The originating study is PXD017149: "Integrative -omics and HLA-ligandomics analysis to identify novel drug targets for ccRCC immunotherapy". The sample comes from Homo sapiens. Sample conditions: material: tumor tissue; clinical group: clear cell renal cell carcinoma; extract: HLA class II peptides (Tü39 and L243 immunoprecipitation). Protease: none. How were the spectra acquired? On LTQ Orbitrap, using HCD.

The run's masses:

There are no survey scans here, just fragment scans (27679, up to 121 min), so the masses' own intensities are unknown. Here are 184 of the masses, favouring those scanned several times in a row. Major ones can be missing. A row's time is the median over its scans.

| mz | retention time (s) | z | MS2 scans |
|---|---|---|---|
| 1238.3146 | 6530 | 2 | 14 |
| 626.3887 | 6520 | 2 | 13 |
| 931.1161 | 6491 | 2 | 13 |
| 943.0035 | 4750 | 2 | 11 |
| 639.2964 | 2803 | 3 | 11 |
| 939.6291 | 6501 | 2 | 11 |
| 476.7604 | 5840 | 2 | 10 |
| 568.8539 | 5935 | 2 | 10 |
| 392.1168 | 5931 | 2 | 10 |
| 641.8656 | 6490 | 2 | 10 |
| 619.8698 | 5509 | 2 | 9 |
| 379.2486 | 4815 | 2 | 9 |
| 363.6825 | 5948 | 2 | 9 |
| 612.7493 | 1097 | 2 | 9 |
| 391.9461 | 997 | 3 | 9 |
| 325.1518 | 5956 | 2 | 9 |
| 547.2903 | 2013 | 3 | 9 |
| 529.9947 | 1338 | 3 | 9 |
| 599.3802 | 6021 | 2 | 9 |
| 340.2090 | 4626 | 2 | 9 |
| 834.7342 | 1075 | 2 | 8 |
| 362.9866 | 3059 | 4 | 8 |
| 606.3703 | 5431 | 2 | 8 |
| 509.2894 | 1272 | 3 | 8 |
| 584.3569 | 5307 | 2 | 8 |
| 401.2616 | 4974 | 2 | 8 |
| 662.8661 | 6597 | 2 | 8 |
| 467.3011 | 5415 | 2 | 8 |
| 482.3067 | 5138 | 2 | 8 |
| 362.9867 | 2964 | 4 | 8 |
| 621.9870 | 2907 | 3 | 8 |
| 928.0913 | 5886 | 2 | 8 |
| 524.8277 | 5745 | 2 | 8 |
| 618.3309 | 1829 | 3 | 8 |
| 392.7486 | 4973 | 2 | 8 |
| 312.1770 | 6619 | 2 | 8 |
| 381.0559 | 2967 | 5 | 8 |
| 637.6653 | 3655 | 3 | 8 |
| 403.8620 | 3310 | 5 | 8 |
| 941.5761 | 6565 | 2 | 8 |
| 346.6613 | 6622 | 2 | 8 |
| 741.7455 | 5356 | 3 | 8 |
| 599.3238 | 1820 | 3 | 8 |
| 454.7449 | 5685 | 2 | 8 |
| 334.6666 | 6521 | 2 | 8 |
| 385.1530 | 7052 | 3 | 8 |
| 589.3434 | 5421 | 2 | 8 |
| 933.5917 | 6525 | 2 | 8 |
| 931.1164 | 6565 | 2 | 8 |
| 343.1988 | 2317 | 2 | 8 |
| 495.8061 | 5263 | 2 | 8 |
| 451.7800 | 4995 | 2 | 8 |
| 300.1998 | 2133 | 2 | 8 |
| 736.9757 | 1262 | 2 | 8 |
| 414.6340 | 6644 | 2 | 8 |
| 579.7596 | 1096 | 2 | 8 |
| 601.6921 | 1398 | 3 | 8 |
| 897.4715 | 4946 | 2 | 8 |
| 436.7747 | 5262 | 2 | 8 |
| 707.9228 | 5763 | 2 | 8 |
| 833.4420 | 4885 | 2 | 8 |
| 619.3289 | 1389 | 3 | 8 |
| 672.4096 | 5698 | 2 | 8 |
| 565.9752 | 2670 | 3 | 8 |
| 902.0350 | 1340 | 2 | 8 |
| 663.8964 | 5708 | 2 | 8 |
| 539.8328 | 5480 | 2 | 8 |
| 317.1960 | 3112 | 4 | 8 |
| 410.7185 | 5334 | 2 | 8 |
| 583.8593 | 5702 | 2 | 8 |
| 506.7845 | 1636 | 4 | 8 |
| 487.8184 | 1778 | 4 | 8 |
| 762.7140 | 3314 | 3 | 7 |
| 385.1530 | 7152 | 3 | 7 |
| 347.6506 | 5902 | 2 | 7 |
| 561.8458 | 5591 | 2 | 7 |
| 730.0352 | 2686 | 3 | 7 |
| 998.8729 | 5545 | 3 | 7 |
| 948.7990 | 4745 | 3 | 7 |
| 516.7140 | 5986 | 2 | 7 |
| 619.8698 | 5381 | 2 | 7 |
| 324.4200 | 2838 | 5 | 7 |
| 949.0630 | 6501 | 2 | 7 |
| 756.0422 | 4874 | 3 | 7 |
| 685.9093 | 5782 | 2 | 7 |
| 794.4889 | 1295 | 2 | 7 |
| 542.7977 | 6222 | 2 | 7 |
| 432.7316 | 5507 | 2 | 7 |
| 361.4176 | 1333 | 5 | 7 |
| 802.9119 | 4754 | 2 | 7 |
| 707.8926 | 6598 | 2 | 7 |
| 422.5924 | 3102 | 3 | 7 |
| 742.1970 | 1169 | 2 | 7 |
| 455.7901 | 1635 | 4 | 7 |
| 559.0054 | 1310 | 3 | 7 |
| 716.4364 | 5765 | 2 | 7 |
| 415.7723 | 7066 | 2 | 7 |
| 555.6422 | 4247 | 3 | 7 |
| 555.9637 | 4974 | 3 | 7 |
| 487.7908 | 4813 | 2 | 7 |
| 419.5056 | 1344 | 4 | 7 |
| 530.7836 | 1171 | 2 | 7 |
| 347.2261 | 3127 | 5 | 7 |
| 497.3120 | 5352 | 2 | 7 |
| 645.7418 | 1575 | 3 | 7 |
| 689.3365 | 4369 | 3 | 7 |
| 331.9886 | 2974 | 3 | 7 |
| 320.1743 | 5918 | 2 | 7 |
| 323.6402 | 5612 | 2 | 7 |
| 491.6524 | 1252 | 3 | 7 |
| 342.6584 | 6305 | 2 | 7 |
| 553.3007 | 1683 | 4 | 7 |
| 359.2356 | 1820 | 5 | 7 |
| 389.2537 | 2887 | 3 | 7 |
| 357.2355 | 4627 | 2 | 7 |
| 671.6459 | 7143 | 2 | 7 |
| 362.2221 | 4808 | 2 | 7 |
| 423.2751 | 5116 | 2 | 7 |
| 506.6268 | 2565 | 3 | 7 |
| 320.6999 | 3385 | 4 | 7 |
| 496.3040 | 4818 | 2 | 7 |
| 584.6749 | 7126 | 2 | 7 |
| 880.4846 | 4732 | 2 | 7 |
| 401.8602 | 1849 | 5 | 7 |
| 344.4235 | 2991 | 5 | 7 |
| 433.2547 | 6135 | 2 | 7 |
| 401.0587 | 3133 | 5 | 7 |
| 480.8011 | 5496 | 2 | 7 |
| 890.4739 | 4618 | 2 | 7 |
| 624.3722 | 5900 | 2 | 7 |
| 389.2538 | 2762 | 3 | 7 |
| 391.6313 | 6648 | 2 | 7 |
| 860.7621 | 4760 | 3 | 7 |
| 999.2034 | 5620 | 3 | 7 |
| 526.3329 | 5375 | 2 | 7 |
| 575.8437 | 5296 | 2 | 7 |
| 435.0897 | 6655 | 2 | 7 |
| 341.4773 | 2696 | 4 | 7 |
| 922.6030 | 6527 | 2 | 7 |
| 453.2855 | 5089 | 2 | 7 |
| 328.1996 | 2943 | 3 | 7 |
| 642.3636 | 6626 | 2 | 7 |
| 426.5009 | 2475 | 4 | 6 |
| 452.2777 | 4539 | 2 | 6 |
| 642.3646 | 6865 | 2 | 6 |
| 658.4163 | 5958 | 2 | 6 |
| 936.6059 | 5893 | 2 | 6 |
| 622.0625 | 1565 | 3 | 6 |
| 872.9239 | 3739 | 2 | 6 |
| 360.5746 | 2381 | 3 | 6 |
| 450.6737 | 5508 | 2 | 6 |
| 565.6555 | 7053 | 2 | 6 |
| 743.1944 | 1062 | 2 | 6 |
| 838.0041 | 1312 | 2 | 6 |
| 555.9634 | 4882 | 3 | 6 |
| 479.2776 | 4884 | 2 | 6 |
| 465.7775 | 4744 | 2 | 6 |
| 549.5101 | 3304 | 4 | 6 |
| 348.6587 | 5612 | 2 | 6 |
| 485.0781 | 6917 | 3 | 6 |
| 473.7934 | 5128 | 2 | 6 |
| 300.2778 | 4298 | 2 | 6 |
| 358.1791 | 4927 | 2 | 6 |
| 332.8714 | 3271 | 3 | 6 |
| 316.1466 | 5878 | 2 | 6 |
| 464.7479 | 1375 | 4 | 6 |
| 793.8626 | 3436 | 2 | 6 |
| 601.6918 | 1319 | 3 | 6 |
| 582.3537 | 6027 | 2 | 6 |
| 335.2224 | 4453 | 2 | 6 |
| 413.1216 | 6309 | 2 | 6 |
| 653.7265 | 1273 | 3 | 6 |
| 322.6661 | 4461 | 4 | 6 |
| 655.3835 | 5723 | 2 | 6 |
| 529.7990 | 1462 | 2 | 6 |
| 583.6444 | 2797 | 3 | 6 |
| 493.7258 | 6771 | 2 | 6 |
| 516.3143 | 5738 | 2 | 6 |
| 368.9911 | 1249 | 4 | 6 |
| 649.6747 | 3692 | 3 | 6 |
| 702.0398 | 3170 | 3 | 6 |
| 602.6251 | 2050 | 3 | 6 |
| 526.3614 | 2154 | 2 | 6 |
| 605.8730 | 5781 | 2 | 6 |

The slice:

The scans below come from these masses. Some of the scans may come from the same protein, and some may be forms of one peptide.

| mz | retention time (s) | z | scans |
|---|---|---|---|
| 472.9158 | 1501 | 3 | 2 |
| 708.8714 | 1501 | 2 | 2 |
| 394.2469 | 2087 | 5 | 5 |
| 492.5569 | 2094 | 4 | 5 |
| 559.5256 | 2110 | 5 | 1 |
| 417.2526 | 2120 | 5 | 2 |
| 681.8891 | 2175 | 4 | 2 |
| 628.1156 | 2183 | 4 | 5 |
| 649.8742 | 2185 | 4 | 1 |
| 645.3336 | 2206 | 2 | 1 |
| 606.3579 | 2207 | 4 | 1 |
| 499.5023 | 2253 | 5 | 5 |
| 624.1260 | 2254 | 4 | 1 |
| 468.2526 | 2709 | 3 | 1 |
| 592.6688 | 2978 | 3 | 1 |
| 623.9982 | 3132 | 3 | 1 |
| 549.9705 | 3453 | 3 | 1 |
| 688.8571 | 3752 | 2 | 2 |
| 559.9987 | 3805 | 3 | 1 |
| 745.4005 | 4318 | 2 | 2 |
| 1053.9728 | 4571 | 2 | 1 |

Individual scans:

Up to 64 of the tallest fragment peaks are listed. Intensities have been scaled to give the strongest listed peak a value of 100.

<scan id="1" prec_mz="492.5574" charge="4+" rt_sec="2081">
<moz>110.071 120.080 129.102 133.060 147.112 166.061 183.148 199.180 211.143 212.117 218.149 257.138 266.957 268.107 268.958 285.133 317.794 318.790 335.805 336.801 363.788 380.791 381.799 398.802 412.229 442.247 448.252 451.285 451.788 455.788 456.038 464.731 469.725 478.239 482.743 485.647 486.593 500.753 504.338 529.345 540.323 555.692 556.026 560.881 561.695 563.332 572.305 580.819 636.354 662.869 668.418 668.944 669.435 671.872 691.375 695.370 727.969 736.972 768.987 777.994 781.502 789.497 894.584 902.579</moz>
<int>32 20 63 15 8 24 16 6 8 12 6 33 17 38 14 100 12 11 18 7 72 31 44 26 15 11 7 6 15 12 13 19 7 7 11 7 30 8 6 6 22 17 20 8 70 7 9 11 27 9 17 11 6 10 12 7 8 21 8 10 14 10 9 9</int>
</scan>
Possible identities:
  FHPLHSKIIIIKKGHAK (0.99)
Fragment ions:
mz,ion
110.071,imm H
120.080,imm F
129.102,y1-H2O
147.112,y1
218.149,y2
257.138,a2
285.133,b2
412.229,y4
455.788,y16^4+
456.038,y16^4+ isotope
504.338,y9^2+
529.345,y14^3+
540.323,y5
560.881,y10^2+
561.695,y15^3+
668.418,y6
727.969,y13-H2O^2+
736.972,y13^2+
781.502,y7
894.584,y8

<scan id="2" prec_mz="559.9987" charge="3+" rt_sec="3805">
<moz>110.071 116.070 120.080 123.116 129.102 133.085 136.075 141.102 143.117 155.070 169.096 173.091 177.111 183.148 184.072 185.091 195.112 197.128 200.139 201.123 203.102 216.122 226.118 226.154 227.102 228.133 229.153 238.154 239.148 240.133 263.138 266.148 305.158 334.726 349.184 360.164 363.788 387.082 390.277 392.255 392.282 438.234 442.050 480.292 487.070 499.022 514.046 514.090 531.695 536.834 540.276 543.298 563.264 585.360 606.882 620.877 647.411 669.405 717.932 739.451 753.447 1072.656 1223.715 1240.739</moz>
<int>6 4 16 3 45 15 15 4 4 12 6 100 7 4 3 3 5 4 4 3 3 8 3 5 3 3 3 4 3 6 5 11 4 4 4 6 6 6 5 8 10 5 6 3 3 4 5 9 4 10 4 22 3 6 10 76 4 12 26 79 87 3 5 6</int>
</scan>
Possible identities:
  VSRLRAYLLPAPPAPG (0.90)
Fragment ions:
mz,ion
136.075,imm Y
169.096,b2-H2O
173.091,y2
195.112,int(PP)
226.118,y3-H2O
266.148,int(PAP)
438.234,y5
480.292,b8^2+
536.834,b9^2+
585.360,b10^2+
620.877,b11^2+
669.405,b12^2+
717.932,b13^2+
753.447,b14^2+
1072.656,b9
1223.715,b11-NH3
1240.739,b11

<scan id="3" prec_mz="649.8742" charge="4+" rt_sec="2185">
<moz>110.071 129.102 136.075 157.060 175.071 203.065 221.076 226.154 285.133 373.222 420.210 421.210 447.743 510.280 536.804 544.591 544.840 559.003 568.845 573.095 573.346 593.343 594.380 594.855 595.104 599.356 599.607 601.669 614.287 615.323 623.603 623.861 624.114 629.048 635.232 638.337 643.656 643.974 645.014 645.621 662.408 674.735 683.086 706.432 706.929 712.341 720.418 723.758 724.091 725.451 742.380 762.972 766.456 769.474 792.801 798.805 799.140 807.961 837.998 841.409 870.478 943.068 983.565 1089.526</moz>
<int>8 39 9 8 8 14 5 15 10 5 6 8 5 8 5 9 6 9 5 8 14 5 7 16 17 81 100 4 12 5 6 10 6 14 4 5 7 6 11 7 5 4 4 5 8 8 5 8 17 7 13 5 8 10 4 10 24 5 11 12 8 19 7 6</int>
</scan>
Possible identities:
  SDPKFHPLHSKIIIIKKGHAKDS (0.99)
Fragment ions:
mz,ion
110.071,imm H
175.071,a2
203.065,b2
221.076,y2
373.222,int(PKF)
420.210,y4
510.280,int(PKFH)
559.003,y15^3+
599.356,y21^4+
599.607,y21^4+ isotope
614.287,y6
629.048,y17^3+
645.621,parent-NH3^4+
674.735,y18^3+
712.341,b6
720.418,int(PKFHPL)
723.758,y19^3+
724.091,y19^3+ isotope
742.380,y7
766.456,y20^3+
769.474,y14^2+
792.801,b21^3+
798.805,y21^3+
799.140,y21^3+ isotope
837.998,y15^2+
870.478,y8
943.068,y17^2+
983.565,y9

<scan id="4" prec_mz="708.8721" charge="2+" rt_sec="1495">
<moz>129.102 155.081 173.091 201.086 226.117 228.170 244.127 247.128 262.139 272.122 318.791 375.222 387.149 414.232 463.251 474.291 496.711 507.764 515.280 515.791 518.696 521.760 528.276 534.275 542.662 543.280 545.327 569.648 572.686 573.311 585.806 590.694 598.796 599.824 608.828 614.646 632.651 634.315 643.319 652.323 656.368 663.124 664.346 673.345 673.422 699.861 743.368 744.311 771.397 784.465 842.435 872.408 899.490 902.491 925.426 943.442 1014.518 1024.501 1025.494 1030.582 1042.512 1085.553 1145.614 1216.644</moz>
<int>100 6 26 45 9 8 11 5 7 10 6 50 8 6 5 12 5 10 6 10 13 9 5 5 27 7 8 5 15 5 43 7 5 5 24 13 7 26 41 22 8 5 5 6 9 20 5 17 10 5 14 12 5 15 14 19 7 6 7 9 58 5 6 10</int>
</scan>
Possible identities:
  AEADKNDKAVKDL (0.99)
Fragment ions:
mz,ion
173.091,a2
201.086,b2
228.170,int(VK)
244.127,a3
247.128,y2
272.122,b3
375.222,y3
387.149,b4
414.232,int(DKAV)
474.291,y4
515.791,y9^2+
521.760,b10^2+
545.327,y5
573.311,y10^2+
585.806,b11^2+
599.824,y11-H2O^2+
608.828,y11^2+
634.315,b12-H2O^2+
643.319,b12^2+
664.346,y12-H2O^2+
673.345,y12^2+
673.422,y6
699.861,parent-H2O^2+
744.311,b7
872.408,b8
902.491,y8
925.426,b9-H2O
943.442,b9
1014.518,a10
1024.501,b10-H2O
1025.494,b10-NH3
1030.582,y9
1042.512,b10
1145.614,y10
1216.644,y11

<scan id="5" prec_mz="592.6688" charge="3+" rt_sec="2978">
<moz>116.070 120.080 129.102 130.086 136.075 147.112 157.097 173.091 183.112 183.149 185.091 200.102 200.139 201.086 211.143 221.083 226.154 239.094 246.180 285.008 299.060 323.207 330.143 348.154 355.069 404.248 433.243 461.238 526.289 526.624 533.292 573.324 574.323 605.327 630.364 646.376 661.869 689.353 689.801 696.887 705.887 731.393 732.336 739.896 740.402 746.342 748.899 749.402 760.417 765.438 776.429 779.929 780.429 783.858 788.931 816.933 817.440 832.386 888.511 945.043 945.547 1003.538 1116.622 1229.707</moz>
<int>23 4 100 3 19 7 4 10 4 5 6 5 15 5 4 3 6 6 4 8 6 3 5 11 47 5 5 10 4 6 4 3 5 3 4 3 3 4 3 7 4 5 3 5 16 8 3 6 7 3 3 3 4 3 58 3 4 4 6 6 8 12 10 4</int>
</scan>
Possible identities:
  AKPSYLIDKNLESAVK (0.99)
Fragment ions:
mz,ion
129.102,y1-H2O
130.086,y1-NH3
136.075,imm Y
147.112,y1
183.112,b2-NH3
200.139,b2
246.180,y2
330.143,int(PSY-H2O)
348.154,int(PSY)
404.248,y4
461.238,int(PSYL)
526.289,y14^3+
526.624,y14^3+ isotope
533.292,y5
574.323,int(PSYLI)
646.376,y6
689.353,int(PSYLID)
696.887,y12^2+
731.393,y13-H2O^2+
740.402,y13^2+
760.417,y7
779.929,y14-H2O^2+
780.429,y14-H2O^2+ isotope
788.931,y14^2+
888.511,y8
1003.538,y9
1116.622,y10
1229.707,y11

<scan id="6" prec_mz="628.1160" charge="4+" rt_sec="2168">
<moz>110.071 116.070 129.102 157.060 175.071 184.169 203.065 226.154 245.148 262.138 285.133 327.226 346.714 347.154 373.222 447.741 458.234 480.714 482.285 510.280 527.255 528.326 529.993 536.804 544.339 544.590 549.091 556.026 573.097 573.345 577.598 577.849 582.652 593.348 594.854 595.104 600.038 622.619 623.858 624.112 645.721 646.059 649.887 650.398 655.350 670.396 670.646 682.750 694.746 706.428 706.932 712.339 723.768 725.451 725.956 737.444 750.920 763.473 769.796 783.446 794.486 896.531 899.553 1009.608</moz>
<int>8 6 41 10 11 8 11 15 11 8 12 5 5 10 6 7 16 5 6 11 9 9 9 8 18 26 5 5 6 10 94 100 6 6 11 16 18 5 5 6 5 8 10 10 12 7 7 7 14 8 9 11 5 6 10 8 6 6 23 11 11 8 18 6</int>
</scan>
Against scan 3, the neutral mass is about 87.03 Da lighter. The peaks in common include that scan's b2 and b6. Shifted by that mass, divided by the ion's charge: scan 3's y6 to 527.255 (y5 here), y7 to 655.350 (y6 here), y8 to 783.446 (y7 here), y9 to 896.531 (y8 here), y14^2+ to 725.956 (y13^2+ here).
Possible identities:
  SDPKFHPLHSKIIIIKKGHAKD (0.99)
Fragment ions:
mz,ion
110.071,imm H
175.071,a2
203.065,b2
262.138,y2
373.222,int(PKF)
510.280,int(PKFH)
527.255,y5
529.993,y14^3+
577.598,y20^4+
577.849,y20^4+ isotope
600.038,y16^3+
623.858,parent-NH3^4+
624.112,parent-NH3^4+ isotope
645.721,y17^3+
646.059,y17^3+ isotope
655.350,y6
694.746,y18^3+
712.339,b6
725.956,y13^2+
737.444,y19^3+
750.920,b13^2+
769.796,y20^3+
783.446,y7
794.486,y14^2+
896.531,y8
899.553,y16^2+
1009.608,y9

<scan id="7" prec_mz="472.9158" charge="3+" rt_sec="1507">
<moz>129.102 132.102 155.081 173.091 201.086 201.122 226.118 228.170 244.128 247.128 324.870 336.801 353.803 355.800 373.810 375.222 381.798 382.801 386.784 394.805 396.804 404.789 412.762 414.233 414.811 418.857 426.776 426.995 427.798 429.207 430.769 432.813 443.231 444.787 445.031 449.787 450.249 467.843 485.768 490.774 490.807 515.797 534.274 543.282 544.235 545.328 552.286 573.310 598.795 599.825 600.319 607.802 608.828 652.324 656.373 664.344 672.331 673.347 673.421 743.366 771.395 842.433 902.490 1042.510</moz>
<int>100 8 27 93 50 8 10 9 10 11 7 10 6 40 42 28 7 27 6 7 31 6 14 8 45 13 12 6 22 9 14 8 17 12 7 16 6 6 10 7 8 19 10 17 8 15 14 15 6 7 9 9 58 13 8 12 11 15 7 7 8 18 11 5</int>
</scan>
Same neutral mass as scan 4, in a different charge state and at about the same time. Shared peaks include that scan's y3, y5, y6, y8, y9^2+, y10^2+, y11^2+ and y12^2+.
Possible identities:
  AEADKNDKAVKDL (0.99)
Fragment ions:
mz,ion
132.102,y1
173.091,a2
201.086,b2
244.128,a3
247.128,y2
375.222,y3
414.233,int(DKAV)
429.207,int(ADKN)
443.231,y8-NH3^2+
515.797,y9^2+
545.328,y5
573.310,y10^2+
599.825,y11-H2O^2+
600.319,y11-NH3^2+
608.828,y11^2+
664.344,y12-H2O^2+
673.347,y12^2+
673.421,y6
902.490,y8
1042.510,b10

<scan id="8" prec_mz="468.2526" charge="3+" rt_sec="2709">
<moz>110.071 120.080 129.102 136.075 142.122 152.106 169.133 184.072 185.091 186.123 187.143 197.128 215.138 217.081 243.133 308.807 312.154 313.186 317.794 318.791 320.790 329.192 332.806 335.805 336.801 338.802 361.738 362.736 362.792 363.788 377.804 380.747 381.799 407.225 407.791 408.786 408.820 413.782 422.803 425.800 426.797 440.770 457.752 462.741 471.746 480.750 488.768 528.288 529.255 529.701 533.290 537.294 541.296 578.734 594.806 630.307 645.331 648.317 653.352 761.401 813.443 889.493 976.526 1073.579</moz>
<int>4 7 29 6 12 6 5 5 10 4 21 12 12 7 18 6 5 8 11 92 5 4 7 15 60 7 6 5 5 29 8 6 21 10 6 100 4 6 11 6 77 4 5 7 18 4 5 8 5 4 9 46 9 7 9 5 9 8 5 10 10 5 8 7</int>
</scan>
Possible identities:
  LTDPSKLDSGKEL (0.99)
Fragment ions:
mz,ion
187.143,a2
197.128,b2-H2O
215.138,b2
243.133,y2-H2O
312.154,b3-H2O
313.186,int(PSK)
488.768,y9^2+
528.288,y10-H2O^2+
533.290,y5
537.294,y10^2+
541.296,int(PSKLD)
594.806,y11^2+
630.307,y6-H2O
645.331,y12^2+
648.317,y6
761.401,y7
889.493,y8
976.526,y9
1073.579,y10

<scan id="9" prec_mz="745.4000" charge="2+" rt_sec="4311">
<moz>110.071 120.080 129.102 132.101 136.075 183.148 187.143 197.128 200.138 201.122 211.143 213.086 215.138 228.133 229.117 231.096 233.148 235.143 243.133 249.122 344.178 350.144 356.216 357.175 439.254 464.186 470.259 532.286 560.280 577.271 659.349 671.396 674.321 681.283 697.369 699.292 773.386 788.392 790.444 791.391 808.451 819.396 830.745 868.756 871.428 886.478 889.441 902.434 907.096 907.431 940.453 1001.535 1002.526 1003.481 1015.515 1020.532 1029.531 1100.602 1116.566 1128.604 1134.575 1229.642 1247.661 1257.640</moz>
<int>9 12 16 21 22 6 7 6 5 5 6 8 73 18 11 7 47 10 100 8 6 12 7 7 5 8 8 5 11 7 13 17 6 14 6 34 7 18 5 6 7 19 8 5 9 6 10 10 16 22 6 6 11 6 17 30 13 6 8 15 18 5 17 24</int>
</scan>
Possible identities:
  LEINPDHPIVETL (0.99)
Fragment ions:
mz,ion
110.071,imm H
132.101,y1
183.148,int(PI-CO)
200.138,int(IN-CO)
201.122,int(VE-CO)
211.143,int(PI)
213.086,int(PD)
215.138,a2
228.133,int(IN)
229.117,int(VE)
231.096,int(ET)
233.148,y2
243.133,b2
344.178,y3-H2O
350.144,int(PDH)
356.216,b3
357.175,int(EIN)
439.254,int(PIVE)
464.186,int(NPDH)
470.259,b4
560.280,int(PDHPI)
659.349,int(PDHPIV)
671.396,y6
790.444,y7-H2O
808.451,y7
819.396,b7
1001.535,a9
1002.526,y9-H2O
1020.532,y9
1029.531,b9
1100.602,a10
1116.566,y10-H2O
1128.604,b10
1134.575,y10
1229.642,y11-H2O
1247.661,y11
1257.640,b11

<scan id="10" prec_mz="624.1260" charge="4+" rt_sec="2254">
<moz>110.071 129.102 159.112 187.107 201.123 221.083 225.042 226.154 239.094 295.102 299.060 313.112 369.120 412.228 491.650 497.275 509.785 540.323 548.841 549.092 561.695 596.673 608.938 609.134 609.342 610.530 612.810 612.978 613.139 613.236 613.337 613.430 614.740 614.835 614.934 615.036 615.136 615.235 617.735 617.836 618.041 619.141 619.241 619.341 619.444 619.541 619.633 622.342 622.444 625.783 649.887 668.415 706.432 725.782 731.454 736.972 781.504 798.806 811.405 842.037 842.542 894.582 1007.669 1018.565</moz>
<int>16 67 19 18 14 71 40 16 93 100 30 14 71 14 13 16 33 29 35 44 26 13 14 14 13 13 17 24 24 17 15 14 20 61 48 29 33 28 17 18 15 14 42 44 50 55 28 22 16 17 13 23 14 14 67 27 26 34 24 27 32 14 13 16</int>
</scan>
Relative to scan 1, this peptide measures about 526.27 Da heavier. Shared peaks include that scan's y4, y5, y6, y7, y8, y13^2+ and y15^3+. Shifted by that mass: that scan's b2 to 811.405 (b7 here).
Possible identities:
  VSDPKFHPLHSKIIIIKKGHAK (0.99)
Fragment ions:
mz,ion
110.071,imm H
129.102,y1-H2O
159.112,a2
187.107,b2
201.123,y2-NH3
412.228,y4
491.650,y13^3+
540.323,y5
548.841,y19^4+
549.092,y19^4+ isotope
561.695,y15^3+
668.415,y6
731.454,y19^3+
736.972,y13^2+
781.504,y7
798.806,y21^3+
811.405,b7
842.037,y15^2+
842.542,y15^2+ isotope
894.582,y8
1007.669,y9

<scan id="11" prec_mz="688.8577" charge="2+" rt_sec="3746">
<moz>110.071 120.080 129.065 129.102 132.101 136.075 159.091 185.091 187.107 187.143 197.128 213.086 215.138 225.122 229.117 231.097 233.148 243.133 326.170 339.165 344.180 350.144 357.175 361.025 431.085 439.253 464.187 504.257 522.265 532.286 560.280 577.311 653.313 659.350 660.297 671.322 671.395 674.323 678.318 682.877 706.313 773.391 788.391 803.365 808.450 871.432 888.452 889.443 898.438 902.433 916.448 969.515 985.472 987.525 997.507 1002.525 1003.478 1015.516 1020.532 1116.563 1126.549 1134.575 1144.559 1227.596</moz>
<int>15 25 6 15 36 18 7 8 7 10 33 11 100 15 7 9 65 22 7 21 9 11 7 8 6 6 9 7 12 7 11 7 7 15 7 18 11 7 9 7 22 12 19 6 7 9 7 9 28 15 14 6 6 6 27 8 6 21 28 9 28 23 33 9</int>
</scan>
Against scan 9, this peptide measures about 113.08 Da lighter. The peaks in common include that scan's y1, y2, y6, y7, y9 and y10. Moved by the same mass: that scan's b3 to 243.133 (b2 here), b4 to 357.175 (b3 here), b7 to 706.313 (b6 here), b9 to 916.448 (b8 here), b10 to 1015.516 (b9 here).
Possible identities:
  EINPDHPIVETL (0.99)
Fragment ions:
mz,ion
110.071,imm H
132.101,y1
185.091,int(PD-CO)
213.086,int(PD)
215.138,a2
225.122,b2-H2O
229.117,int(VE)
231.097,int(ET)
233.148,y2
243.133,b2
339.165,b3-H2O
344.180,y3-H2O
350.144,int(PDH)
357.175,b3
439.253,int(PIVE)
464.187,int(NPDH)
560.280,int(PDHPI)
659.350,int(PDHPIV)
671.395,y6
678.318,a6
706.313,b6
803.365,b7
808.450,y7
888.452,a8
898.438,b8-H2O
916.448,b8
987.525,a9
997.507,b9-H2O
1002.525,y9-H2O
1015.516,b9
1020.532,y9
1116.563,y10-H2O
1126.549,b10-H2O
1134.575,y10
1144.559,b10
1227.596,b11-H2O

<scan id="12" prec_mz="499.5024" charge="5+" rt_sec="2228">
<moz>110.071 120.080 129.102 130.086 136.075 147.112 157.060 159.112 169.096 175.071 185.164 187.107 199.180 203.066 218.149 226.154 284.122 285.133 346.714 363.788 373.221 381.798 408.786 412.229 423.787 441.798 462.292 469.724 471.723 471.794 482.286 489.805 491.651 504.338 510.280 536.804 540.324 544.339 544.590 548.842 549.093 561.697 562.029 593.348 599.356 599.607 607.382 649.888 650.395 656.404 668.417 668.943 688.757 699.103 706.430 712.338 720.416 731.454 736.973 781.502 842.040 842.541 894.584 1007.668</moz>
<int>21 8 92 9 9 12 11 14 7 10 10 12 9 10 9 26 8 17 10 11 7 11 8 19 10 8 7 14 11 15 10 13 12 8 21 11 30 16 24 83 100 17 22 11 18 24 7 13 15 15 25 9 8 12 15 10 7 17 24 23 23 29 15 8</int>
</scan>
Same neutral mass as scan 10, at another charge and at about the same time. Shared peaks include scan 10's y7, y8, y9, y13^2+, y13^3+, y15^2+, y15^3+ and y19^3+.
Possible identities:
  VSDPKFHPLHSKIIIIKKGHAK (0.99)
Fragment ions:
mz,ion
110.071,imm H
120.080,imm F
129.102,y1-H2O
130.086,y1-NH3
147.112,y1
159.112,a2
169.096,b2-H2O
187.107,b2
218.149,y2
284.122,b3-H2O
373.221,int(PKF)
412.229,y4
491.651,y13^3+
504.338,y9^2+
510.280,int(PKFH)
540.324,y5
561.697,y15^3+
562.029,y15^3+ isotope
607.382,y16^3+
656.404,y17^3+
668.417,y6
699.103,y18^3+
720.416,int(PKFHPL)
731.454,y19^3+
736.973,y13^2+
781.502,y7
842.040,y15^2+
842.541,y15^2+ isotope
894.584,y8
1007.668,y9

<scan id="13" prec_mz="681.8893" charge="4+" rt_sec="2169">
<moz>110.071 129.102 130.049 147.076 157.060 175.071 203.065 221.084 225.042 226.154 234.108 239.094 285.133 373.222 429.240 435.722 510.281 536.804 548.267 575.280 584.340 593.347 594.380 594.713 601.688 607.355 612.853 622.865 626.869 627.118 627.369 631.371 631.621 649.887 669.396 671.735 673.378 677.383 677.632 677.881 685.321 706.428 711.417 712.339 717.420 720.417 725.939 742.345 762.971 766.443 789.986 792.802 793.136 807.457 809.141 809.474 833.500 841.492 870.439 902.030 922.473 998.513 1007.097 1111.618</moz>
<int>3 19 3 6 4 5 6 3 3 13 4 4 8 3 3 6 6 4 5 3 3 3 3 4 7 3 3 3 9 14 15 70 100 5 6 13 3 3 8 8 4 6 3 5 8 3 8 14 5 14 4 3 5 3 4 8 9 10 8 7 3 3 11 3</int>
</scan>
Compared with scan 3, the neutral mass is about 128.06 Da heavier. Recurring here: that scan's b2, b6 and b21^3+. Moved by the same mass, divided by the ion's charge: scan 3's y4 to 548.267 (y5 here), y6 to 742.345 (y7 here), y7 to 870.439 (y8 here), y9 to 1111.618 (y10 here), y14^2+ to 833.500 (y15^2+ here).
Possible identities:
  SDPKFHPLHSKIIIIKKGHAKDSQ (0.99)
Fragment ions:
mz,ion
110.071,imm H
130.049,y1-NH3
147.076,y1
175.071,a2
203.065,b2
234.108,y2
373.222,int(PKF)
435.722,y8^2+
510.281,int(PKFH)
548.267,y5
575.280,b5
601.688,y16^3+
612.853,y11^2+
631.371,y22^4+
631.621,y22^4+ isotope
669.396,y12^2+
671.735,y18^3+
677.383,parent-H2O^4+
677.632,parent-NH3^4+
677.881,parent-NH3^4+ isotope
685.321,y6
712.339,b6
717.420,y19^3+
720.417,int(PKFHPL)
725.939,y13^2+
742.345,y7
766.443,y20^3+
789.986,y14^2+
792.802,b21^3+
793.136,b21^3+ isotope
807.457,b14^2+
809.141,y21^3+
809.474,y21^3+ isotope
833.500,y15^2+
841.492,y22^3+
870.439,y8
902.030,y16^2+
922.473,b8
1007.097,y18^2+
1111.618,y10

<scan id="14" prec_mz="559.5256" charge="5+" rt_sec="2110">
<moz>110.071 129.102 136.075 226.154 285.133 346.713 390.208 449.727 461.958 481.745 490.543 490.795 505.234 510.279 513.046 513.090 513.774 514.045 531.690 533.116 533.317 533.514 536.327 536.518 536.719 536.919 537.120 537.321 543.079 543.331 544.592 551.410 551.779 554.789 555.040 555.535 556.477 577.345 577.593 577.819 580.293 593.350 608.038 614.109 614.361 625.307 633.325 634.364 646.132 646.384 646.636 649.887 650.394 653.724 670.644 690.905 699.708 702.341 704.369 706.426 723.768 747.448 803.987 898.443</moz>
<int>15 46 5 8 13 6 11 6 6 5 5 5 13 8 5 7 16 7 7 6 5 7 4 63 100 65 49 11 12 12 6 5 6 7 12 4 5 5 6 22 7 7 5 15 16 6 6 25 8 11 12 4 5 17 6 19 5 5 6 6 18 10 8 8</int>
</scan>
Possible identities:
  DPKFHPLHSKIIIIKKGHAKDSQR (0.99)
Fragment ions:
mz,ion
110.071,imm H
390.208,y3
449.727,y8^2+
505.234,y4
510.279,int(PKFH)
513.774,y9^2+
536.327,y14^3+
536.518,y23^5+
536.719,y23^5+ isotope
536.919,y23^5+ 2nd isotope
537.120,y23^5+ 3rd isotope
577.819,y10^2+
608.038,y16^3+
625.307,b5
633.325,y5
634.364,y11^2+
653.724,y17^3+
690.905,y12^2+
704.369,y6
723.768,y19^3+
747.448,y13^2+
803.987,y14^2+
898.443,y8

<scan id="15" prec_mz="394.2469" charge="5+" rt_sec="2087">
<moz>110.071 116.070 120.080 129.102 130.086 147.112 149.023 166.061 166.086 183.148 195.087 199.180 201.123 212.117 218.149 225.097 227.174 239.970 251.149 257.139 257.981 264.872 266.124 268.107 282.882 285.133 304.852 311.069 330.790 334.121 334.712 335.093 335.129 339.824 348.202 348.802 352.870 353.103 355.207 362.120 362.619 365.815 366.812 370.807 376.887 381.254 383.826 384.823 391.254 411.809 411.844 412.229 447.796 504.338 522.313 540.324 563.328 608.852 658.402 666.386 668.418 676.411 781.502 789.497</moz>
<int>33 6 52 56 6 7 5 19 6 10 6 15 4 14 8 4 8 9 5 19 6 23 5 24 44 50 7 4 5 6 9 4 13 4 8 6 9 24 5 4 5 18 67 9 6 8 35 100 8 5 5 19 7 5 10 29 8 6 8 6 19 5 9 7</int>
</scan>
Same neutral mass as scan 1, at another charge and at about the same time. The peaks in common include scan 1's b2, y1, y2, y4, y5, y6, y7 and y9^2+.
Possible identities:
  FHPLHSKIIIIKKGHAK (0.99)
Fragment ions:
mz,ion
110.071,imm H
120.080,imm F
129.102,y1-H2O
130.086,y1-NH3
147.112,y1
201.123,y2-NH3
218.149,y2
257.139,a2
266.124,int(GHA)
285.133,b2
334.712,y6^2+
348.202,int(HPL)
355.207,y3
391.254,y7^2+
412.229,y4
447.796,y8^2+
504.338,y9^2+
540.324,y5
563.328,int(PLHSK)
668.418,y6
676.411,int(PLHSKI)
781.502,y7

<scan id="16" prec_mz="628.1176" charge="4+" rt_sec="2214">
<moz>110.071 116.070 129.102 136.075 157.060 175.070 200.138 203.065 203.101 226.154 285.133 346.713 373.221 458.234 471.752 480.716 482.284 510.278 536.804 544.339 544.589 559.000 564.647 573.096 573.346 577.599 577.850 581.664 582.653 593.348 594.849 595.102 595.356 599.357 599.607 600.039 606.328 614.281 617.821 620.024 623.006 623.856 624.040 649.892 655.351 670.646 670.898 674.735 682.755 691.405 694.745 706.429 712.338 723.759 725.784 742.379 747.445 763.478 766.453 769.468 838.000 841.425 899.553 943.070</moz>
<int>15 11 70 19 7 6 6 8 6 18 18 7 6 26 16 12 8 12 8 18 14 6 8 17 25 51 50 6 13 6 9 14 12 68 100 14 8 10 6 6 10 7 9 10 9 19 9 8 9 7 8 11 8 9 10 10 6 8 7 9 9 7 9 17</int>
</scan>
Compared with scan 3, this peptide measures about 87.03 Da lighter. The peaks in common include scan 3's y14^2+, y15^2+, y15^3+, y17^2+, y18^3+, y19^3+, y20^3+ and y21^4+.
Possible identities:
  DPKFHPLHSKIIIIKKGHAKDS (0.90)
Fragment ions:
mz,ion
110.071,imm H
203.065,y2-H2O
559.000,y15^3+
599.357,y21^4+
599.607,y21^4+ isotope
614.281,y6
623.856,parent-NH3^4+
674.735,y18^3+
723.759,y19^3+
742.379,y7
766.453,y20^3+
769.468,y14^2+
838.000,y15^2+
943.070,y17^2+

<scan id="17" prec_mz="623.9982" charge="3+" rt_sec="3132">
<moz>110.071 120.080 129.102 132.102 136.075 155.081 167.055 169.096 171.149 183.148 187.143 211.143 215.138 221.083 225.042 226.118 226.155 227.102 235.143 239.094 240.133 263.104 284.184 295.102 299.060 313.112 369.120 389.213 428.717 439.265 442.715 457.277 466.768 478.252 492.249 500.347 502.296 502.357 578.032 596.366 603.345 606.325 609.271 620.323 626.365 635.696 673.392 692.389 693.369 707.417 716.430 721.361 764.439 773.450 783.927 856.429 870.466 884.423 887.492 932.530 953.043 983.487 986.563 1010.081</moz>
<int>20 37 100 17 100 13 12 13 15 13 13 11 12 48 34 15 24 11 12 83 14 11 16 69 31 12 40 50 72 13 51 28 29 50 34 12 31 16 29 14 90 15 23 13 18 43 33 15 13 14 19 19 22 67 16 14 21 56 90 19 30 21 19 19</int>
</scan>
Possible identities:
  KDRSSFYVNGLTLGGQK (0.99)
Fragment ions:
mz,ion
120.080,imm F
129.102,y1-H2O
136.075,imm Y
226.118,b2-H2O
227.102,b2-NH3
389.213,y4
442.715,b7^2+
492.249,b8^2+
502.296,y5
603.345,y6
693.369,a6
716.430,y7
721.361,b6
773.450,y8
856.429,a7
870.466,y9-NH3
884.423,b7
887.492,y9
983.487,b8
986.563,y10

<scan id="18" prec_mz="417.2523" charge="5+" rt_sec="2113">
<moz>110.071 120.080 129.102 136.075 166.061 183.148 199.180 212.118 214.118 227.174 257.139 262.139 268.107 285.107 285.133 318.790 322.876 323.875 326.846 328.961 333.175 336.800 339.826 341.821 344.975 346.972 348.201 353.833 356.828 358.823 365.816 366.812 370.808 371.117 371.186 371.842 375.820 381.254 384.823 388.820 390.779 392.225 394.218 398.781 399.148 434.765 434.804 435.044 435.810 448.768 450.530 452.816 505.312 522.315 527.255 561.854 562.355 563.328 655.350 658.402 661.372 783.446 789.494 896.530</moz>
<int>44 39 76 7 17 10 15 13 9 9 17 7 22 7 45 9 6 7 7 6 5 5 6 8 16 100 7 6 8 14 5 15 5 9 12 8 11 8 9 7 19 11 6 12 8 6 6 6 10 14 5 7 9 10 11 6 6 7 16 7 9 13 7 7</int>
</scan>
Against scan 1, the neutral mass is about 115.02 Da heavier. Recurring here: scan 1's b2. Moved by the same mass: scan 1's y1 to 262.139 (y2 here), y2 to 333.175 (y3 here), y4 to 527.255 (y5 here), y5 to 655.350 (y6 here), y6 to 783.446 (y7 here).
Possible identities:
  FHPLHSKIIIIKKGHAKD (0.99)
Fragment ions:
mz,ion
110.071,imm H
120.080,imm F
257.139,a2
262.139,y2
285.133,b2
333.175,y3
348.201,int(HPL)
392.225,y7^2+
394.218,int(KGHA)
448.768,y8^2+
505.312,y9^2+
527.255,y5
561.854,y10^2+
562.355,y10^2+ isotope
563.328,int(PLHSK)
655.350,y6
783.446,y7
896.530,y8

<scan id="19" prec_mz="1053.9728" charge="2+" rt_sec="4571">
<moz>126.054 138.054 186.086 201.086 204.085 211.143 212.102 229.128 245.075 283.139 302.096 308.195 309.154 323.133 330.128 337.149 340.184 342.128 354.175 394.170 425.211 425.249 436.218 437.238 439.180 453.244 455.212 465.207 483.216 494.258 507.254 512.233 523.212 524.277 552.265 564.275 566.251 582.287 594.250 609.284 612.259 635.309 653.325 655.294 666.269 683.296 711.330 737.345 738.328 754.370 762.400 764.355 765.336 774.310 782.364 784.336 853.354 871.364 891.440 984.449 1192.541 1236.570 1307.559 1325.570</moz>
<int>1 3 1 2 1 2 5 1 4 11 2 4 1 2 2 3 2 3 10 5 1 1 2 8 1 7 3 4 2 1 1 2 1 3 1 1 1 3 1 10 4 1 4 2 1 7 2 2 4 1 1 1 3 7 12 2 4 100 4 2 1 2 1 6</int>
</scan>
Possible identities:
  AEEPNAAVPDEIPPLEGDED (0.90)
Fragment ions:
mz,ion
186.086,int(NA)
201.086,b2
211.143,int(IP)
212.102,int(PN)
245.075,y2-H2O
283.139,int(PNA)
302.096,int(EGD)
308.195,int(IPP)
330.128,b3
340.184,int(EIP)
342.128,int(PDE)
354.175,int(PNAA)
437.238,int(EIPP)
453.244,int(PNAAV)
455.212,int(PDEI)
494.258,int(PPLEG)
512.233,int(PLEGD)
523.212,b5-H2O
552.265,int(PDEIP)
594.250,b6-H2O
609.284,int(PPLEGD)
612.259,b6
666.269,b7-NH3
683.296,b7
754.370,a8
764.355,b8-H2O
765.336,b8-NH3
774.310,y7
782.364,b8
853.354,y8-H2O
871.364,y8
984.449,y9
1236.570,b12
1307.559,y12-H2O
1325.570,y12

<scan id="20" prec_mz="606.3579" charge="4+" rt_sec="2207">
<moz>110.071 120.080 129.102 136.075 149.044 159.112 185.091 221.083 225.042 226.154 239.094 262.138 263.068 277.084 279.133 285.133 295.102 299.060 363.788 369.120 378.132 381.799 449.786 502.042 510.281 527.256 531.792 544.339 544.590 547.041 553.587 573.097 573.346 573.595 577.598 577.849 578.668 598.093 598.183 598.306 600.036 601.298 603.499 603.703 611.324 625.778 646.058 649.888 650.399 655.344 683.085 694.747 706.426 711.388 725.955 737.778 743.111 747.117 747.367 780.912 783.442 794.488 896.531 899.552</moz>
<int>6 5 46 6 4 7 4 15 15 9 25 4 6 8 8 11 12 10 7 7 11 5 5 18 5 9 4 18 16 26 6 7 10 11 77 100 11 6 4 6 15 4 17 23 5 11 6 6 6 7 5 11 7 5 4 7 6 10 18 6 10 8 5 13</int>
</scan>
Compared with scan 6, this peptide measures about 87.03 Da lighter. Recurring here: scan 6's y7, y8, y13^2+, y14^2+, y16^2+, y16^3+, y18^3+ and y20^4+.
Possible identities:
  DPKFHPLHSKIIIIKKGHAKD (0.90)
Fragment ions:
mz,ion
110.071,imm H
120.080,imm F
185.091,a2
262.138,y2
527.256,y5
577.598,y20^4+
577.849,y20^4+ isotope
600.036,y16^3+
655.344,y6
694.747,y18^3+
725.955,y13^2+
783.442,y7
794.488,y14^2+
896.531,y8
899.552,y16^2+

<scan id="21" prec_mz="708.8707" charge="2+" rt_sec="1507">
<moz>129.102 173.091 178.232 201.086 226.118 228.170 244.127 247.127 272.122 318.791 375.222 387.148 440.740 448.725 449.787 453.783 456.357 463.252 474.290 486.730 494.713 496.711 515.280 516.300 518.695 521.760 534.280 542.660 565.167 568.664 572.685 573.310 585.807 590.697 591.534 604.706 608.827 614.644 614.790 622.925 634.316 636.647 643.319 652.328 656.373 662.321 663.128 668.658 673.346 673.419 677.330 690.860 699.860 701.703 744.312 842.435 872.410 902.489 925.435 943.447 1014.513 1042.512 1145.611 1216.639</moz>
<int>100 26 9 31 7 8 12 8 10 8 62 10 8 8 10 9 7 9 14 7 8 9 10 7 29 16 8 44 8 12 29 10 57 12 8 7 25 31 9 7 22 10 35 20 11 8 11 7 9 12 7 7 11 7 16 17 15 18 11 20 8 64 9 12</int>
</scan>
The same neutral mass as scan 7, in a different charge state and at about the same time. The peaks in common include scan 7's b10, y2, y3, y6, y8, y10^2+, y11^2+ and y12^2+.
Possible identities:
  AEADKNDKAVKDL (0.99)
Fragment ions:
mz,ion
173.091,a2
201.086,b2
228.170,int(VK)
244.127,a3
247.127,y2
272.122,b3
375.222,y3
387.148,b4
474.290,y4
521.760,b10^2+
573.310,y10^2+
585.807,b11^2+
608.827,y11^2+
634.316,b12-H2O^2+
643.319,b12^2+
673.346,y12^2+
673.419,y6
699.860,parent-H2O^2+
744.312,b7
872.410,b8
902.489,y8
925.435,b9-H2O
943.447,b9
1014.513,a10
1042.512,b10
1145.611,y10
1216.639,y11

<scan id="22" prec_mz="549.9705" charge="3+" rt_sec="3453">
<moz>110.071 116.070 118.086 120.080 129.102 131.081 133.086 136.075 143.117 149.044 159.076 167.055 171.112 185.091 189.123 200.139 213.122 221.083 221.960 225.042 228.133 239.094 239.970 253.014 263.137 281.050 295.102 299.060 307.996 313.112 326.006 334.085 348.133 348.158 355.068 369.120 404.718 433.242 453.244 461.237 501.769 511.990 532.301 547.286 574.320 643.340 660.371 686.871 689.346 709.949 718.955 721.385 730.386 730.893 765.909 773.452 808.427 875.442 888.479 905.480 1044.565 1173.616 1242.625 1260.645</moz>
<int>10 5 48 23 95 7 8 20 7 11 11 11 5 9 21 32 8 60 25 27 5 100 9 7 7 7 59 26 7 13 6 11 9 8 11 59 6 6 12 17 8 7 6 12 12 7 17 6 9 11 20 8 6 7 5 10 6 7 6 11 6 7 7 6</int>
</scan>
Relative to scan 5, the neutral mass is about 128.09 Da lighter. Shared peaks include scan 5's b2. Moved by the same mass: that scan's y2 to 118.086 (y1 here), y9 to 875.442 (y8 here).
Possible identities:
  AKPSYLIDKNLESAV (0.98)
Fragment ions:
mz,ion
118.086,y1
136.075,imm Y
171.112,y2-H2O
189.123,y2
200.139,b2
547.286,b5
643.340,b6-NH3
660.371,b6
686.871,b12^2+
721.385,b13-H2O^2+
730.386,b13^2+
730.893,b13^2+ isotope
765.909,b14^2+
773.452,b7
875.442,y8
888.479,b8

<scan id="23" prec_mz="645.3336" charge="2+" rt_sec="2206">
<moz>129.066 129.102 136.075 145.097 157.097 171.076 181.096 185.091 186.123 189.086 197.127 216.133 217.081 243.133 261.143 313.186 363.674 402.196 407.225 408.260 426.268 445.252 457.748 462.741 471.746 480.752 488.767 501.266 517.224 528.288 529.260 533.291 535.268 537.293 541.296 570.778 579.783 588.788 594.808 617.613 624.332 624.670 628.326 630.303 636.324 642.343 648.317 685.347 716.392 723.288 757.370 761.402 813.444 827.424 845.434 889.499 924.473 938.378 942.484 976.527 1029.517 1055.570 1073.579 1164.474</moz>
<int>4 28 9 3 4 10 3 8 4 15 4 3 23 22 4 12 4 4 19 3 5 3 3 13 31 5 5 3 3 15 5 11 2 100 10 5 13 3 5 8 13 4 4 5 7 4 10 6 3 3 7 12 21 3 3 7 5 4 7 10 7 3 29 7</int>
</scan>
Against scan 8, the neutral mass is about 113.08 Da lighter. Shared peaks include that scan's y6, y7, y8, y9, y9^2+, y10, y10^2+ and y11^2+.
Possible identities:
  TDPSKLDSGKEL (0.99)
Fragment ions:
mz,ion
157.097,int(PS-CO)
185.091,int(PS)
186.123,int(GK)
189.086,a2
216.133,int(SK)
217.081,b2
243.133,y2-H2O
261.143,y2
313.186,int(PSK)
402.196,int(SGKE)
426.268,int(PSKL)
445.252,y8^2+
488.767,y9^2+
501.266,a5
528.288,y10-H2O^2+
529.260,b5
533.291,y5
537.293,y10^2+
541.296,int(PSKLD)
570.778,b11-H2O^2+
579.783,b11^2+
594.808,y11^2+
624.332,b6-H2O
628.326,int(PSKLDS)
630.303,y6-H2O
636.324,parent-H2O^2+
642.343,b6
648.317,y6
757.370,b7
761.402,y7
889.499,y8
976.527,y9
1029.517,b10
1055.570,y10-H2O
1073.579,y10

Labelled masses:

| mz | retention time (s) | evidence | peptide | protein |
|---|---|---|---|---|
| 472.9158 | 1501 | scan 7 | AEADKNDKAVKDL | HSP90AB1 (or a close relative) |
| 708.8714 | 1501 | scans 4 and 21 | AEADKNDKAVKDL | HSP90AB1 (or a close relative) |
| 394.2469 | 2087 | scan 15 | FHPLHSKIIIIKKGHAK | IGFBP3 |
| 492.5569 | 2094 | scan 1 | FHPLHSKIIIIKKGHAK | IGFBP3 |
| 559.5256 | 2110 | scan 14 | DPKFHPLHSKIIIIKKGHAKDSQR | IGFBP3 |
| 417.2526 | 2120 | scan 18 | FHPLHSKIIIIKKGHAKD | IGFBP3 |
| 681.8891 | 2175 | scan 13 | SDPKFHPLHSKIIIIKKGHAKDSQ | IGFBP3 |
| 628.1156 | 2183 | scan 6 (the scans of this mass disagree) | SDPKFHPLHSKIIIIKKGHAKD | IGFBP3 |
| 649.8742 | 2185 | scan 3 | SDPKFHPLHSKIIIIKKGHAKDS | IGFBP3 |
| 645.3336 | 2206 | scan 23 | TDPSKLDSGKEL | HSP90AB1 (or a close relative) |
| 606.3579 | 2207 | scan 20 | DPKFHPLHSKIIIIKKGHAKD | IGFBP3 |
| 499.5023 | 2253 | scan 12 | VSDPKFHPLHSKIIIIKKGHAK | IGFBP3 |
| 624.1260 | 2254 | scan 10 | VSDPKFHPLHSKIIIIKKGHAK | IGFBP3 |
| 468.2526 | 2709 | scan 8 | LTDPSKLDSGKEL | HSP90AB1 (or a close relative) |
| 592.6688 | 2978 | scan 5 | AKPSYLIDKNLESAVK | NCKAP1 |
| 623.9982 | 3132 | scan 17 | KDRSSFYVNGLTLGGQK | PFN1 |
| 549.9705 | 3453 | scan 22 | AKPSYLIDKNLESAV | NCKAP1 |
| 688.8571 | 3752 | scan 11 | EINPDHPIVETL | HSP90AB1 |
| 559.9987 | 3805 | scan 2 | VSRLRAYLLPAPPAPG | IGFBP3 |
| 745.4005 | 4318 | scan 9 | LEINPDHPIVETL | HSP90AB1 |
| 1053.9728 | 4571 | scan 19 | AEEPNAAVPDEIPPLEGDED | HSP90AB1 |

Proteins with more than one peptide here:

- Scans 1, 2, 3, 6, 10, 12, 13, 14, 15, 16, 18 and 20: 10 peptides of Insulin-like growth factor-binding protein 3 (IGFBP3, P17936). These scans cover residues 120-135 and 160-185 of its 291 residues.
- Scans 4, 7, 8, 9, 11, 19, 21 and 23: 6 peptides of Heat shock protein HSP 90-beta (HSP90AB1, P08238). These scans cover residues 59-71, 626-638, 642-654 and 697-716 of its 724 residues. 3 of the peptides could also come from a close relative.
- Scans 5 and 22: 2 peptides of Nck-associated protein 1 (NCKAP1, Q9Y2A7). These scans cover residues 43-58 of its 1128 residues.